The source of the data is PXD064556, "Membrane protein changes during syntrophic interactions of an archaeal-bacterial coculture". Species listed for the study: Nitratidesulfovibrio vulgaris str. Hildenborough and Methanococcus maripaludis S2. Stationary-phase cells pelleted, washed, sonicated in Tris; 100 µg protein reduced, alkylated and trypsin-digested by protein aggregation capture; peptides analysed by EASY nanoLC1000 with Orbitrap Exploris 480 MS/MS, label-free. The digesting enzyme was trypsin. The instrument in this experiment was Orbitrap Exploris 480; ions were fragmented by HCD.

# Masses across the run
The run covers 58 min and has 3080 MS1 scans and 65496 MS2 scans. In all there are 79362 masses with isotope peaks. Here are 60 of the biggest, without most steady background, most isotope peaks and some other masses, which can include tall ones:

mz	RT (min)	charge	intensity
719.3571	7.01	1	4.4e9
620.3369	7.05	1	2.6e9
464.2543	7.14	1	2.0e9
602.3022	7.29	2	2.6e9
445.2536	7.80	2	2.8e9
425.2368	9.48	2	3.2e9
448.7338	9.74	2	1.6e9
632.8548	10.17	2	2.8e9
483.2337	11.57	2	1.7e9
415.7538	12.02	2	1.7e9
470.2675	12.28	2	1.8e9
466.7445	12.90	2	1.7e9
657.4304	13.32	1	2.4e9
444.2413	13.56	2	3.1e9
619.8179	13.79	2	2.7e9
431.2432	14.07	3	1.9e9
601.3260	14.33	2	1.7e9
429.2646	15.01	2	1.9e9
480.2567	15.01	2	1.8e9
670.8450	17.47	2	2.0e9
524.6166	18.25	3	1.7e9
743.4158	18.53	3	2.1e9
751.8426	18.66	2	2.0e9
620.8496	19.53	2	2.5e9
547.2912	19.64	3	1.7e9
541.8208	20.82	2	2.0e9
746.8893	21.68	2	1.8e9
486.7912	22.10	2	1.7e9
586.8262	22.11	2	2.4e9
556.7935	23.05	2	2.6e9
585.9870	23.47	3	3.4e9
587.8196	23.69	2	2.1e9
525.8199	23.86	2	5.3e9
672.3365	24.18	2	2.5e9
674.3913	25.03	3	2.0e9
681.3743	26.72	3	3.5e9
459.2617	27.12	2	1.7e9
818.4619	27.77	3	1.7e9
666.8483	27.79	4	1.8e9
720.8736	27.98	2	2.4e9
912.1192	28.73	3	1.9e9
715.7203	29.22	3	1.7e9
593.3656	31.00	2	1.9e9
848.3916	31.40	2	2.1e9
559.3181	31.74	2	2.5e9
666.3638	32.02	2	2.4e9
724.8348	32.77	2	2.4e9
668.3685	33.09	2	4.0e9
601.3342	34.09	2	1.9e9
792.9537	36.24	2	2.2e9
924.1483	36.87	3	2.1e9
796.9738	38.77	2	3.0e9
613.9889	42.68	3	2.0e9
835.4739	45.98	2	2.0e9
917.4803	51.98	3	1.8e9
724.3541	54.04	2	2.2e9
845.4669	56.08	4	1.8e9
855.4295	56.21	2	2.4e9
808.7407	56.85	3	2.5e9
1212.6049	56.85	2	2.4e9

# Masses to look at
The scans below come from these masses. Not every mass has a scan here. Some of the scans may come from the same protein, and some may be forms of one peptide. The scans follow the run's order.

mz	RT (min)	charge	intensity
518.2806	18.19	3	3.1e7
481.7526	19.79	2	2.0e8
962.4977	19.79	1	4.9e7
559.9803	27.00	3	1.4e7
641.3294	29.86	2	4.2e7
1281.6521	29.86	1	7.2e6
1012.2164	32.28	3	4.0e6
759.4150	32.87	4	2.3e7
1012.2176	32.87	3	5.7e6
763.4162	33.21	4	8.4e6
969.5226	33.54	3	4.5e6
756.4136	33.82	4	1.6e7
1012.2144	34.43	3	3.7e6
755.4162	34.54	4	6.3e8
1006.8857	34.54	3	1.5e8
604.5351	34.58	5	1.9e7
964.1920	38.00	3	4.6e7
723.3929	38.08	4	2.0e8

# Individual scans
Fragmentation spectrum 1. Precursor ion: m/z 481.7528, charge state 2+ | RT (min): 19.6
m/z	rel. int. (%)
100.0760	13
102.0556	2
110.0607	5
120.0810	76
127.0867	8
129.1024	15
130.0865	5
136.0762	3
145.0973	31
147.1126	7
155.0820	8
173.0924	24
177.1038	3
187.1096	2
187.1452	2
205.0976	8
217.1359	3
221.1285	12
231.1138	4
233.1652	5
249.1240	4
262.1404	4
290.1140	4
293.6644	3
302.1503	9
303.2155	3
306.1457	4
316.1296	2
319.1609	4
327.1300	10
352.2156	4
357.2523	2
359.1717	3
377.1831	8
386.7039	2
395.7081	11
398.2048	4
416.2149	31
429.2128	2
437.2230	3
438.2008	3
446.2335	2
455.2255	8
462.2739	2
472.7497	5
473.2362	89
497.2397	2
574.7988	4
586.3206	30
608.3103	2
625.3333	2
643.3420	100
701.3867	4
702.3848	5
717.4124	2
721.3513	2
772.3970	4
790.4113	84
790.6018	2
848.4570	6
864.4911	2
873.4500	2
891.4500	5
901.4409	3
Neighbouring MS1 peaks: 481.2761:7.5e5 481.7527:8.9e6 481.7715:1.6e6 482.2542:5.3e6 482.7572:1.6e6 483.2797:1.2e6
Marked peaks: F immonium (120.08), y1-H2O (129.10), y1-NH3 (130.09), a2 (145.10), y1 (147.11), b2-H2O (155.08), b2 (173.09), internal FG-CO (177.10), internal FG (205.10), internal TF-CO (221.13), internal TF-H2O (231.11), internal TF (249.12), y2 (262.14), y6^2 (293.66), b3-H2O (302.15), internal TFG (306.15), y3 (319.16), internal GPGD (327.13), b4-H2O (359.17), b4 (377.18), y8-H2O^2 (386.70), y8^2 (395.71), y4-H2O (398.20), y4 (416.21), y9-H2O^2 (437.22), y9^2 (446.23), y5-H2O (455.23), precursor-H2O^2 (472.75), y5 (473.24), y6 (586.32), y7-H2O (625.33), y7 (643.34), y8-H2O (772.40), y8 (790.41), y9-H2O (873.45), y9 (891.45)
First choice: ATFGIGPGDK (confidence 99%)
Source protein: 5,10-methylenetetrahydromethanopterin reductase (mer, Q6M159)

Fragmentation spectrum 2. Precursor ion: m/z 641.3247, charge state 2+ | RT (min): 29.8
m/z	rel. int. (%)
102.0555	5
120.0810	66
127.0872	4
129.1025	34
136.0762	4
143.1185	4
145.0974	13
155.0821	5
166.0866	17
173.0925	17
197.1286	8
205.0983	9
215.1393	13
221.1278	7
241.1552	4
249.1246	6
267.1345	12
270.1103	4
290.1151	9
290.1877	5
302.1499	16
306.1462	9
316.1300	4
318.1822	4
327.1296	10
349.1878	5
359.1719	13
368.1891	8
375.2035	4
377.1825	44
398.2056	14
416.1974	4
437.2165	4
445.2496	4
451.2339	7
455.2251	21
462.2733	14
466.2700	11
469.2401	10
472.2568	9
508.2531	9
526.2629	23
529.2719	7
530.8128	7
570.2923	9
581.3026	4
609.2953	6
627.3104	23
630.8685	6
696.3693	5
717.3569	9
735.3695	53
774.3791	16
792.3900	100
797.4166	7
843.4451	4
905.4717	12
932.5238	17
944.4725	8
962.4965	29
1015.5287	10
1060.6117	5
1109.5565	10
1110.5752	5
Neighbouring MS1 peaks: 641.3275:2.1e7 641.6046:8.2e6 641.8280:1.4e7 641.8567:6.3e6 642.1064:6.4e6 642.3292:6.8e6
Relative to scan 1, this peptide measures about 319.14 Da heavier. Recurring here: that scan's b2 and b4. Shifted by that mass: that scan's y4 to 735.37 (y7 here), y5 to 792.39 (y8 here), y6 to 905.47 (y9 here), y7 to 962.50 (y10 here), y8 to 1109.56 (y11 here).
Marked peaks: F immonium (120.08), a2 (145.10), b2-H2O (155.08), y1 (166.09), b2 (173.09), internal FG (205.10), y2-H2O (249.12), y2 (267.13), internal PGD (270.11), b3-H2O (302.15), internal TFG (306.15), internal FGI (318.18), internal GPGD (327.13), a4 (349.19), b4-H2O (359.17), y7^2 (368.19), internal FGIG (375.20), b4 (377.18), internal PGDK (398.21), y4 (466.27), internal PGDKA (469.24), b5-H2O (472.26), b6-H2O (529.27), internal PGDKAT (570.29), y7-H2O (717.36), y7 (735.37), y8-H2O (774.38), y8 (792.39), y9 (905.47), y10 (962.50), b11 (1015.53), y11 (1109.56)
First choice: ATFGIGPGDKATF (confidence 90%)
Source protein: 5,10-methylenetetrahydromethanopterin reductase (mer, Q6M159)

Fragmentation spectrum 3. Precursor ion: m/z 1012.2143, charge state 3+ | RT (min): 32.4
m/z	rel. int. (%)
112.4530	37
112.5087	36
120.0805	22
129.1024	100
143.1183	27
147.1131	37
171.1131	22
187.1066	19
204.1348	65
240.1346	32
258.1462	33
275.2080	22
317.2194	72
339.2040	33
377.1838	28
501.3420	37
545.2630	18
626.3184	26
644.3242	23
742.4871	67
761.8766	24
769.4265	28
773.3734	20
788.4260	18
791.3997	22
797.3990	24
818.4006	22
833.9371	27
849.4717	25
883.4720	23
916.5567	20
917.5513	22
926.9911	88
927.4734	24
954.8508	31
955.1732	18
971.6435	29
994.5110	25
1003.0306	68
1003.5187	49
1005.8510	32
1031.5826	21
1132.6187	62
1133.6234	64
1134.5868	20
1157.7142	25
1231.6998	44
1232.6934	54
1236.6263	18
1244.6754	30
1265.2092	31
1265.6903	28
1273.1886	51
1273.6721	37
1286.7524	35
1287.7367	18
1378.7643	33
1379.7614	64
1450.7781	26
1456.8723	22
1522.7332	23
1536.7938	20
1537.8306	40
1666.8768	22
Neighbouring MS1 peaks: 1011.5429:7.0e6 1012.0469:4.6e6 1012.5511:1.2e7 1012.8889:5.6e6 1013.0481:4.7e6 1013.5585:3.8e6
Marked peaks: F immonium (120.08), y1-H2O (129.10), y1 (147.11), internal VGT-H2O (240.13), internal VGT (258.15), y2 (275.21), b4 (377.18), y7 (742.49), b17^2 (818.40), y27^3 (954.85), y9 (971.64), y10 (1157.71), b24-NH3^2 (1236.63), y23^2 (1244.68), y24^2 (1273.19), b25^2 (1273.67), y11 (1286.75), y13 (1456.87)
First choice: ATFGIGP[+15.9949]GDKATFDALGIEWTKPVGTIKK (confidence 35%)
Source protein: 5,10-methylenetetrahydromethanopterin reductase (mer, Q6M159), if the peptide is right

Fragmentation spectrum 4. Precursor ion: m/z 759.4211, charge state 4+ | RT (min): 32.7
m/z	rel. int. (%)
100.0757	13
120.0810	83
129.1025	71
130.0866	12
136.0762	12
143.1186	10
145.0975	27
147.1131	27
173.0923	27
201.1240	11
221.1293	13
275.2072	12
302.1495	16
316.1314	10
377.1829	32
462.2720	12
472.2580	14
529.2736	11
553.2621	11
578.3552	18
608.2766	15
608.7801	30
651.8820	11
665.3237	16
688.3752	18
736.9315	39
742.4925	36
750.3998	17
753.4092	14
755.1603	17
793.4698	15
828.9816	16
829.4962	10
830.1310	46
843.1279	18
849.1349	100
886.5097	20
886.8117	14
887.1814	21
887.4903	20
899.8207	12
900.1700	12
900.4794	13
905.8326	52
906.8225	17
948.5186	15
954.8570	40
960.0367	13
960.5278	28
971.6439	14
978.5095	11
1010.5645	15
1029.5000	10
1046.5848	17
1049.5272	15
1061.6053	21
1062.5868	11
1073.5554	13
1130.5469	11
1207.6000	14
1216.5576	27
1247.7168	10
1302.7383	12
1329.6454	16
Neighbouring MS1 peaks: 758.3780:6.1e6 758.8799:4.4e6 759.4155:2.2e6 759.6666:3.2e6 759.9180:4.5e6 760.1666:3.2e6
Marked peaks: F immonium (120.08), y1-H2O (129.10), y1-NH3 (130.09), a2 (145.10), y1 (147.11), b2 (173.09), y2 (275.21), b3-H2O (302.15), b4 (377.18), b5-H2O (472.26), b6-H2O (529.27), y10-H2O^2 (578.36), y11^2 (651.88), y13^2 (736.93), y7 (742.49), precursor-NH3^4 (755.16), y14^2 (793.47), y15^2 (828.98), y23^3 (830.13), y24^3 (849.13), y16^2 (886.51), y25^3 (886.81), y26^3 (905.83), y27^3 (954.86), y17^2 (960.04), y9 (971.64), y18^2 (1010.56), y11 (1302.74)
First choice: ATFGIGPGDKATFDALGIEW[+15.9949]TKPVGTIKK (confidence 40%)
Source protein: 5,10-methylenetetrahydromethanopterin reductase (mer, Q6M159), if the peptide is right

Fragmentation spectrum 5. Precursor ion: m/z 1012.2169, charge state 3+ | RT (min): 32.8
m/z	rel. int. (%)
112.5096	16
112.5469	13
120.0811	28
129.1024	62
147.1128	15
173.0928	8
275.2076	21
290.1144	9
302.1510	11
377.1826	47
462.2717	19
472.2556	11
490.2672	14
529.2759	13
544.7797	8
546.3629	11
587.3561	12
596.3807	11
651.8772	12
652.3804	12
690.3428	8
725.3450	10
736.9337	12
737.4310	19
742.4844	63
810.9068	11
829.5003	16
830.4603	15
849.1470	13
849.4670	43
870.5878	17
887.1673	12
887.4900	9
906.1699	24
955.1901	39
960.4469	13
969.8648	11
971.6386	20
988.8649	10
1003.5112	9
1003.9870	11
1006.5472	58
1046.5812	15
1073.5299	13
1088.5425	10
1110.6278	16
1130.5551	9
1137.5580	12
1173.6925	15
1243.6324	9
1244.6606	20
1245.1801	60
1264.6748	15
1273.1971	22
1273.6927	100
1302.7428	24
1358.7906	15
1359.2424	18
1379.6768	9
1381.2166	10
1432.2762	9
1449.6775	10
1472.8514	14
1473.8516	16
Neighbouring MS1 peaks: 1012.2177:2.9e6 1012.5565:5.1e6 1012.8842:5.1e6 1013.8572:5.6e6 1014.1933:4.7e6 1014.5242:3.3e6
Relative to scan 2, this peptide measures about 1752.99 Da heavier. Recurring here: that scan's b2 and b4. Moved by the same mass, divided by the ion's charge: that scan's y7^2 to 1244.66 (y23^2 here).
Marked peaks: F immonium (120.08), y1-H2O (129.10), y1 (147.11), b2 (173.09), y2 (275.21), b3-H2O (302.15), b4 (377.18), a5 (462.27), b5-H2O (472.26), b5 (490.27), b6-H2O (529.28), y5 (546.36), y10^2 (587.36), internal PVGTIK (596.38), y11^2 (651.88), y11^2 iso1 (652.38), b15^2 (725.35), y13^2 (736.93), y13^2 iso1 (737.43), y7 (742.48), y8 (870.59), y9 (971.64), precursor-NH3^3 (1006.55), y10 (1173.69), y23^2 (1244.66), y24-NH3^2 (1264.67), y24^2 (1273.20), y11 (1302.74), y13 (1472.85), y13 iso1 (1473.85)
First choice: ATFGIGPGDKATFDALGIEW[+15.9949]TKPVGTIKK (confidence 90%)
Source protein: 5,10-methylenetetrahydromethanopterin reductase (mer, Q6M159)

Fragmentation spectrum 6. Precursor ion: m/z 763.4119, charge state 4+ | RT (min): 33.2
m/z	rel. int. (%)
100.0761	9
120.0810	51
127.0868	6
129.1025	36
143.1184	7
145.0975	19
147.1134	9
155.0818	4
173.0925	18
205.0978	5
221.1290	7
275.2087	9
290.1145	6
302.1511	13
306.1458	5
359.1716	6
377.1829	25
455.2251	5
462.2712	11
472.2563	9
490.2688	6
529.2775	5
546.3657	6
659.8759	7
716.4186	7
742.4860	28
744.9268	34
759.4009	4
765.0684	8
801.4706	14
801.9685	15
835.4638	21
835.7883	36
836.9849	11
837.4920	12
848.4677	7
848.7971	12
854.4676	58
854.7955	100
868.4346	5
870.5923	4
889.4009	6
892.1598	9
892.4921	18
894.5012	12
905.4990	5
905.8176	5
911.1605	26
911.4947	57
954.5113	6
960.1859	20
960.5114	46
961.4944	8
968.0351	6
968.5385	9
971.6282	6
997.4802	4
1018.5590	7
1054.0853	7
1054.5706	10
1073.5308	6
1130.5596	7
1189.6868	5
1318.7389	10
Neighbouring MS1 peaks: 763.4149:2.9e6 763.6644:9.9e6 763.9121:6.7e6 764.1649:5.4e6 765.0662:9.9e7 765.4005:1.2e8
Relative to scan 5, this peptide measures about 15.99 Da heavier. Shared peaks include that scan's b2, b4, b5, y1, y2, y5, y7 and y9. Shifted by that mass, divided by the ion's charge: that scan's y10 to 1189.69, y11 to 1318.74, y11^2 to 659.88, y13^2 to 744.93.
Marked peaks: F immonium (120.08), y1-H2O (129.10), a2 (145.10), y1 (147.11), b2-H2O (155.08), b2 (173.09), internal FG (205.10), y2 (275.21), b3-H2O (302.15), internal TFG (306.15), b4-H2O (359.17), b4 (377.18), a5 (462.27), b5-H2O (472.26), b5 (490.27), b6-H2O (529.28), y5 (546.37), y11^2 (659.88), y12^2 (716.42), y7 (742.49), y13^2 (744.93), y14^2 (801.47), y14^2 iso1 (801.97), y23^3 (835.46), y15^2 (836.98), y15^2 iso1 (837.49), y24^3 (854.47), y24^3 iso1 (854.80), y25^3 (892.16), y25^3 iso1 (892.49), y16^2 (894.50), y26^3 (911.16), y26^3 iso1 (911.49), y27^3 (960.19), y17^2 (968.04), y17^2 iso1 (968.54), y9 (971.63), y18^2 (1018.56), y19^2 (1054.09), y10 (1189.69), y11 (1318.74)
First choice: ATFGIGPGDKATFDALGIEW[+31.9898]TKPVGTIKK (confidence 90%)
Source protein: 5,10-methylenetetrahydromethanopterin reductase (mer, Q6M159)

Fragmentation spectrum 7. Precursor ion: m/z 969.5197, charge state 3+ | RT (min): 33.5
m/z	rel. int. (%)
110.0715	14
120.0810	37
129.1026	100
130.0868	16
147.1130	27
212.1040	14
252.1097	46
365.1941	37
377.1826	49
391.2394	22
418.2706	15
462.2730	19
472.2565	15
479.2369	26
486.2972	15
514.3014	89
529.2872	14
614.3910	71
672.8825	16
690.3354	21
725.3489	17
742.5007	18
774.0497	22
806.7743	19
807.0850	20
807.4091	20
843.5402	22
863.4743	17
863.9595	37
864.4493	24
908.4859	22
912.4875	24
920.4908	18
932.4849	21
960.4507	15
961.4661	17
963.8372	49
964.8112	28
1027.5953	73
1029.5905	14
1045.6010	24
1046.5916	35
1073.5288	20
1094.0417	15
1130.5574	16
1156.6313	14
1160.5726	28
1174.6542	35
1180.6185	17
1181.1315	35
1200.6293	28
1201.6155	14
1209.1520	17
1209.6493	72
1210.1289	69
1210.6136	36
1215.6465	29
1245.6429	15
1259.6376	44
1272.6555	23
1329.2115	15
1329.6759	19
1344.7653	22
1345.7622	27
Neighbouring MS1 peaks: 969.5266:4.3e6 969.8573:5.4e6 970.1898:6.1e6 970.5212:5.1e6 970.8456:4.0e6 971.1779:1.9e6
Marked peaks: F immonium (120.08), y1-H2O (129.10), y1-NH3 (130.09), y1 (147.11), internal GPG (212.10), b4 (377.18), y4 (418.27), b5-H2O (472.26), y9-H2O^2 (514.30), b6-H2O (529.29), y6 (614.39), y12^2 (672.88), b15^2 (725.35), y7 (742.50), y8 (843.54), precursor-NH3^3 (963.84), y9-H2O (1027.60), y9 (1045.60), y10-H2O (1156.63), y10 (1174.65), y22^2 (1180.62), y23-NH3^2 (1200.63), y23^2 (1209.15), b13-H2O (1245.64), y12 (1344.77), y12 iso1 (1345.76)
First choice: ATFGIGPGDKATFDALGIEW[+15.9949]TKPVGTIK (confidence 40%)
Source protein: 5,10-methylenetetrahydromethanopterin reductase (mer, Q6M159), if the peptide is right

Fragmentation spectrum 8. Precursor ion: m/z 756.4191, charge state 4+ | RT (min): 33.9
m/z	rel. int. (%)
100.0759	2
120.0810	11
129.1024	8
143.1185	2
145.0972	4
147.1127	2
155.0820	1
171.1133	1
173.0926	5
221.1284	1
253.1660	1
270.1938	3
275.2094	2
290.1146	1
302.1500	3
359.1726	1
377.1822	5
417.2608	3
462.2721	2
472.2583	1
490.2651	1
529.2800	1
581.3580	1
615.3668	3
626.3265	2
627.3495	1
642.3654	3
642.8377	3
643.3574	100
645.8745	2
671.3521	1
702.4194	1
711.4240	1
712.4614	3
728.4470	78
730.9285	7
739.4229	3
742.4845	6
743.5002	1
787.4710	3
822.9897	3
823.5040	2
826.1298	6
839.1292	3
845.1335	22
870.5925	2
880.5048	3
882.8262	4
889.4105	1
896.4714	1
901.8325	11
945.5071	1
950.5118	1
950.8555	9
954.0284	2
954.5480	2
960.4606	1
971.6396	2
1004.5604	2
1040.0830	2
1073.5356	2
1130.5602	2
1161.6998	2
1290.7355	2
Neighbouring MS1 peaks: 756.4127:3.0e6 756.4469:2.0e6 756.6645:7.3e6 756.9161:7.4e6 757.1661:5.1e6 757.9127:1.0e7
Relative to scan 5, this peptide measures about 11.98 Da lighter. The peaks in common include that scan's b2, b4, b5, y1, y2, y7, y8 and y9. Moved by the same mass, divided by the ion's charge: scan 5's y10 to 1161.70, y10^2 to 581.36, y11 to 1290.74, y11^2 to 645.87, y13^2 to 730.93.
Marked peaks: F immonium (120.08), y1-H2O (129.10), a2 (145.10), y1 (147.11), b2-H2O (155.08), b2 (173.09), y2 (275.21), b3-H2O (302.15), b4-H2O (359.17), b4 (377.18), a5 (462.27), b5-H2O (472.26), b5 (490.27), b6-H2O (529.28), y10^2 (581.36), b7-H2O (626.33), y11^2 (645.87), y12^2 (702.42), y13^2 (730.93), y7 (742.48), y14^2 (787.47), y15^2 (822.99), y23^3 (826.13), y24^3 (845.13), y8 (870.59), y16^2 (880.50), y25^3 (882.83), y26^3 (901.83), y27^3 (950.86), y17^2 (954.03), y9 (971.64), y18^2 (1004.56), y19^2 (1040.08), y10 (1161.70), y11 (1290.74)
First choice: ATFGIGPGDKATFDALGIEW[+3.9949]TKPVGTIKK (confidence 90%)
Source protein: 5,10-methylenetetrahydromethanopterin reductase (mer, Q6M159)

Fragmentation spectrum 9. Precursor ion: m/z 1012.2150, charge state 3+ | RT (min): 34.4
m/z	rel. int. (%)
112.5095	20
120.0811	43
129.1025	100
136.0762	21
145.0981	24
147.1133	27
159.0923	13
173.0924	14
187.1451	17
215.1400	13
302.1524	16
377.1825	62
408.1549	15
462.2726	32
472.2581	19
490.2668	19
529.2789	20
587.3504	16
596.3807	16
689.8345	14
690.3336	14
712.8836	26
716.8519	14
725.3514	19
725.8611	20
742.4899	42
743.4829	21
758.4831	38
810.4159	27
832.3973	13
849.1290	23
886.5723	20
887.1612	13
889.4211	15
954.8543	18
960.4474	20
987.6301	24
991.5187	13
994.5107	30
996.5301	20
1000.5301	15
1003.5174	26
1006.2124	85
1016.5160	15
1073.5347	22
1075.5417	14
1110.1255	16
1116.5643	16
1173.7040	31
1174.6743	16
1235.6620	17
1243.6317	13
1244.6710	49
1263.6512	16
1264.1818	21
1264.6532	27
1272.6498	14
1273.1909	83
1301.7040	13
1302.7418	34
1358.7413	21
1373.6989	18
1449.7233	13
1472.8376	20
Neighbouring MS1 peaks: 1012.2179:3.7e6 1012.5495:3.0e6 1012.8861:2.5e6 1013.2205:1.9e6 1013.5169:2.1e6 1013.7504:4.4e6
Same precursor as scan 5, but 2 min later. A modification may sit on another residue here, which would move the fragments between the two sites. Recurring here: scan 5's b15^2, y1, y10, y10^2, y11, y13, y23^2 and y24^2.
Marked peaks: F immonium (120.08), y1-H2O (129.10), a2 (145.10), y1 (147.11), W immonium (159.09), b2 (173.09), internal TI-CO (187.15), internal TI (215.14), b3-H2O (302.15), b4 (377.18), a5 (462.27), b5-H2O (472.26), b5 (490.27), b6-H2O (529.28), y10^2 (587.35), b14^2 (689.83), b14^2 iso1 (690.33), b15-NH3^2 (716.85), b15^2 (725.35), y7 (758.48), b17^2 (810.42), y8 (886.57), y27^3 (954.85), y9 (987.63), precursor-H2O^3 (1006.21), y20^2 (1110.13), b12 (1116.56), y10 (1173.70), y23-H2O^2 (1235.66), y23^2 (1244.67), b13 (1263.65), y24-H2O^2 (1264.18), b25-H2O^2 (1264.65), y24^2 (1273.19), y11 (1302.74), b15 (1449.72), y13 (1472.84)
First choice: ATFGIGPGDKATFDALGIEWTKP[+15.9949]VGTIKK (confidence 65%)
Source protein: 5,10-methylenetetrahydromethanopterin reductase (mer, Q6M159), if the peptide is right

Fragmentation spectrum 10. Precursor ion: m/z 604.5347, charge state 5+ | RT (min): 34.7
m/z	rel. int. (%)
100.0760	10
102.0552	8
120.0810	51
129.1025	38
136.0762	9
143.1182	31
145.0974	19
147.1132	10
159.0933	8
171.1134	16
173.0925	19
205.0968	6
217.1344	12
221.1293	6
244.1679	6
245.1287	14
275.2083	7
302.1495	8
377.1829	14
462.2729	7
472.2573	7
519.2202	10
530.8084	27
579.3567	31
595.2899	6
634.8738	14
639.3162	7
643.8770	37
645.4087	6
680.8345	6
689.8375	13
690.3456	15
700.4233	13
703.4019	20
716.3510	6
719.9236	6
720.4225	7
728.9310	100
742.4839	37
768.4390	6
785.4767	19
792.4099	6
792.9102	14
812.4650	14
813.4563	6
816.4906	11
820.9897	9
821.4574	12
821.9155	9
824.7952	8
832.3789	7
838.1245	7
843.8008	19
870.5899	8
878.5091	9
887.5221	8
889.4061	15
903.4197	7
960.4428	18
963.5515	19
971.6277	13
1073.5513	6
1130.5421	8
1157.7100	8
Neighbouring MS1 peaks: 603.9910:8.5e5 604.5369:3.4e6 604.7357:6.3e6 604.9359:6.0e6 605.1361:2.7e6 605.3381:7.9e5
Compared with scan 8, this peptide measures about 4.01 Da lighter. Recurring here: that scan's b2, b4, y1, y2, y7 and y9. Moved by the same mass, divided by the ion's charge: that scan's y10 to 1157.71, y10^2 to 579.36, y11^2 to 643.88, y12^2 to 700.42, y13^2 to 728.93.
Marked peaks: E immonium (102.06), F immonium (120.08), y1-H2O (129.10), internal GI-CO (143.12), a2 (145.10), y1 (147.11), W immonium (159.09), internal GI (171.11), b2 (173.09), internal FG (205.10), y2 (275.21), b3-H2O (302.15), b4 (377.18), b5-H2O (472.26), y10^2 (579.36), y11-H2O^2 (634.87), y11^2 (643.88), b14-H2O^2 (680.83), b14^2 (689.84), b14^2 iso1 (690.35), y12^2 (700.42), b15-H2O^2 (716.35), y13-H2O^2 (719.92), y13-NH3^2 (720.42), y13^2 (728.93), y7 (742.48), y14^2 (785.48), y15^2 (820.99), y23^3 (824.80), y24^3 (843.80), y16^2 (878.51), y9 (971.63), y10 (1157.71)
First choice: ATFGIGPGDKATFDALGIEWTKPVGTIKK (confidence 99%)
Source protein: 5,10-methylenetetrahydromethanopterin reductase (mer, Q6M159)

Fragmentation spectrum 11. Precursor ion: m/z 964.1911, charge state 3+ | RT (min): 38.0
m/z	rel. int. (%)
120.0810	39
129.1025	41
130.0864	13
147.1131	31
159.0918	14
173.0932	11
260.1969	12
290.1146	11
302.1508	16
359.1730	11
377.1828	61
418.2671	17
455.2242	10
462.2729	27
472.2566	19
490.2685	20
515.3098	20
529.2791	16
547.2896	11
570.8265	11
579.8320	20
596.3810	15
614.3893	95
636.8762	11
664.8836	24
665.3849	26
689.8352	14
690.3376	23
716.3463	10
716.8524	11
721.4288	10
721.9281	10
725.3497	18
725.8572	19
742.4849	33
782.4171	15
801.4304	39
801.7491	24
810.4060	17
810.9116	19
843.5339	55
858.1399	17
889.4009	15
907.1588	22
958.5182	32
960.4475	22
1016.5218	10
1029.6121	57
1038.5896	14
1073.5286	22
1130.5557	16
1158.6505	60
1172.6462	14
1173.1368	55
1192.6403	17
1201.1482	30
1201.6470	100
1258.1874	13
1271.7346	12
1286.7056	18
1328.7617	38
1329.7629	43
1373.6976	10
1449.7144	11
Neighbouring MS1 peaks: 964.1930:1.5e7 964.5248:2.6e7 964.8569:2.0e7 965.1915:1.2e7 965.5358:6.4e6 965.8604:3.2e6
Compared with scan 10, the neutral mass is about 128.09 Da lighter. Recurring here: scan 10's b2, b4, b14^2 and y1. Moved by the same mass, divided by the ion's charge: that scan's y7 to 614.39 (y6 here), y9 to 843.53 (y8 here), y10 to 1029.61 (y9 here), y10^2 to 515.31 (y9^2 here), y11^2 to 579.83 (y10^2 here).
Marked peaks: F immonium (120.08), y1-H2O (129.10), y1-NH3 (130.09), y1 (147.11), W immonium (159.09), b2 (173.09), y2 (260.20), b3-H2O (302.15), b4-H2O (359.17), b4 (377.18), y4 (418.27), a5 (462.27), b5-H2O (472.26), b5 (490.27), y9^2 (515.31), b6-H2O (529.28), b6 (547.29), y10-H2O^2 (570.83), y10^2 (579.83), y6-H2O (596.38), y6 (614.39), y12^2 (664.88), y12^2 iso1 (665.38), b14^2 (689.84), b14^2 iso1 (690.34), b15-H2O^2 (716.35), b15-H2O^2 iso1 (716.85), y13^2 (721.43), y13^2 iso1 (721.93), b15^2 (725.35), b15^2 iso1 (725.86), y7 (742.48), b17^2 (810.41), b17^2 iso1 (810.91), y8 (843.53), precursor-NH3^3 (958.52), y9 (1029.61), y10 (1158.65), y22^2 (1172.65), y23-NH3^2 (1192.64), y23^2 (1201.15), y11 (1271.73), y12 (1328.76), y12 iso1 (1329.76), b15 (1449.71)
First choice: ATFGIGPGDKATFDALGIEWTKPVGTIK (confidence 99%)
Source protein: 5,10-methylenetetrahydromethanopterin reductase (mer, Q6M159)

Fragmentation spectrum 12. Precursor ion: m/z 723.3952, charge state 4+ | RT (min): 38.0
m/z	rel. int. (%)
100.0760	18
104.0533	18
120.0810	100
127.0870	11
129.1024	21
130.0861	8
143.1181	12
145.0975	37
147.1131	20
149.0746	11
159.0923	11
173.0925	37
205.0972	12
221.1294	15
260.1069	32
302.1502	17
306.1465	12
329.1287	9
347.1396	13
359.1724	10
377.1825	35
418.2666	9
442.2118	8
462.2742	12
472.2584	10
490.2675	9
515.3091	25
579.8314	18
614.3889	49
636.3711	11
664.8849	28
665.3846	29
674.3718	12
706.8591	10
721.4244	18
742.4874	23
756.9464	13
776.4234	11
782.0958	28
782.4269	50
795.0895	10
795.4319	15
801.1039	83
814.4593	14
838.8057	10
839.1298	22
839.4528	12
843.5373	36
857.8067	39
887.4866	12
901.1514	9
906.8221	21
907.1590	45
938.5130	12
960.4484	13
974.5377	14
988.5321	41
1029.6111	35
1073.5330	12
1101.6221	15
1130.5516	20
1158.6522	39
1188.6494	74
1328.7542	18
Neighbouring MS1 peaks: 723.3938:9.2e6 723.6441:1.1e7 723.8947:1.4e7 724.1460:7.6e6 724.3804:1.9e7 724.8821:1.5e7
The same neutral mass as scan 11, at another charge and at about the same time. Shared peaks include scan 11's y8, y9, y9^2, y10, y10^2, y12, y12^2 and y13^2.
Marked peaks: F immonium (120.08), y1-H2O (129.10), y1-NH3 (130.09), a2 (145.10), y1 (147.11), W immonium (159.09), b2 (173.09), internal FG (205.10), b3-H2O (302.15), internal TFG (306.15), b4-H2O (359.17), b4 (377.18), y4 (418.27), a5 (462.27), b5-H2O (472.26), b5 (490.27), y9^2 (515.31), y10^2 (579.83), y6 (614.39), y11^2 (636.37), y12^2 (664.88), y12^2 iso1 (665.38), y13^2 (721.42), y7 (742.49), y14^2 (756.95), y22^3 (782.10), y22^3 iso1 (782.43), y23^3 (801.10), y15^2 (814.46), y8 (843.54), y25^3 (857.81), y26^3 (906.82), y26^3 iso1 (907.16), y17^2 (938.51), y9 (1029.61), y10 (1158.65), y12 (1328.75)
First choice: ATFGIGPGDKATFDALGIEWTKPVGTIK (confidence 99%)
Source protein: 5,10-methylenetetrahydromethanopterin reductase (mer, Q6M159)

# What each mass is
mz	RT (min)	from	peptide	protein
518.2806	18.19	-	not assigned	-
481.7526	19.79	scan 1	ATFGIGPGDK	mer
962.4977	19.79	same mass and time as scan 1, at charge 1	ATFGIGPGDK	mer
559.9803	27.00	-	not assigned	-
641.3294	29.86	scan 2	ATFGIGPGDKATF	mer
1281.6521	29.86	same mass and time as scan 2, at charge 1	ATFGIGPGDKATF	mer
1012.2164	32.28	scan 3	ATFGIGP[+15.9949]GDKATFDALGIEWTKPVGTIKK (only a guess)	mer, if the peptide is right
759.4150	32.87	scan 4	ATFGIGPGDKATFDALGIEW[+15.9949]TKPVGTIKK (only a guess)	mer, if the peptide is right
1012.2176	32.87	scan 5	ATFGIGPGDKATFDALGIEW[+15.9949]TKPVGTIKK	mer
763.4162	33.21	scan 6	ATFGIGPGDKATFDALGIEW[+31.9898]TKPVGTIKK	mer
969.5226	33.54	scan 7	ATFGIGPGDKATFDALGIEW[+15.9949]TKPVGTIK (only a guess)	mer, if the peptide is right
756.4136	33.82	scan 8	ATFGIGPGDKATFDALGIEW[+3.9949]TKPVGTIKK	mer
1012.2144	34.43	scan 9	ATFGIGPGDKATFDALGIEWTKP[+15.9949]VGTIKK (uncertain)	mer, if the peptide is right
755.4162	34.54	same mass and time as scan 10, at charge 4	ATFGIGPGDKATFDALGIEWTKPVGTIKK	mer
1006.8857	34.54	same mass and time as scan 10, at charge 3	ATFGIGPGDKATFDALGIEWTKPVGTIKK	mer
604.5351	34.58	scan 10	ATFGIGPGDKATFDALGIEWTKPVGTIKK	mer
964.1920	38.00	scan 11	ATFGIGPGDKATFDALGIEWTKPVGTIK	mer
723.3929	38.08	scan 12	ATFGIGPGDKATFDALGIEWTKPVGTIK	mer

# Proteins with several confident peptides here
- Scans 1, 2, 5, 6, 8, 10, 11 and 12: 4 peptides of 5,10-methylenetetrahydromethanopterin reductase (mer, Q6M159). These scans cover residues 88-116 of its 320 residues. Scans 3, 4, 7 and 9 may belong here too.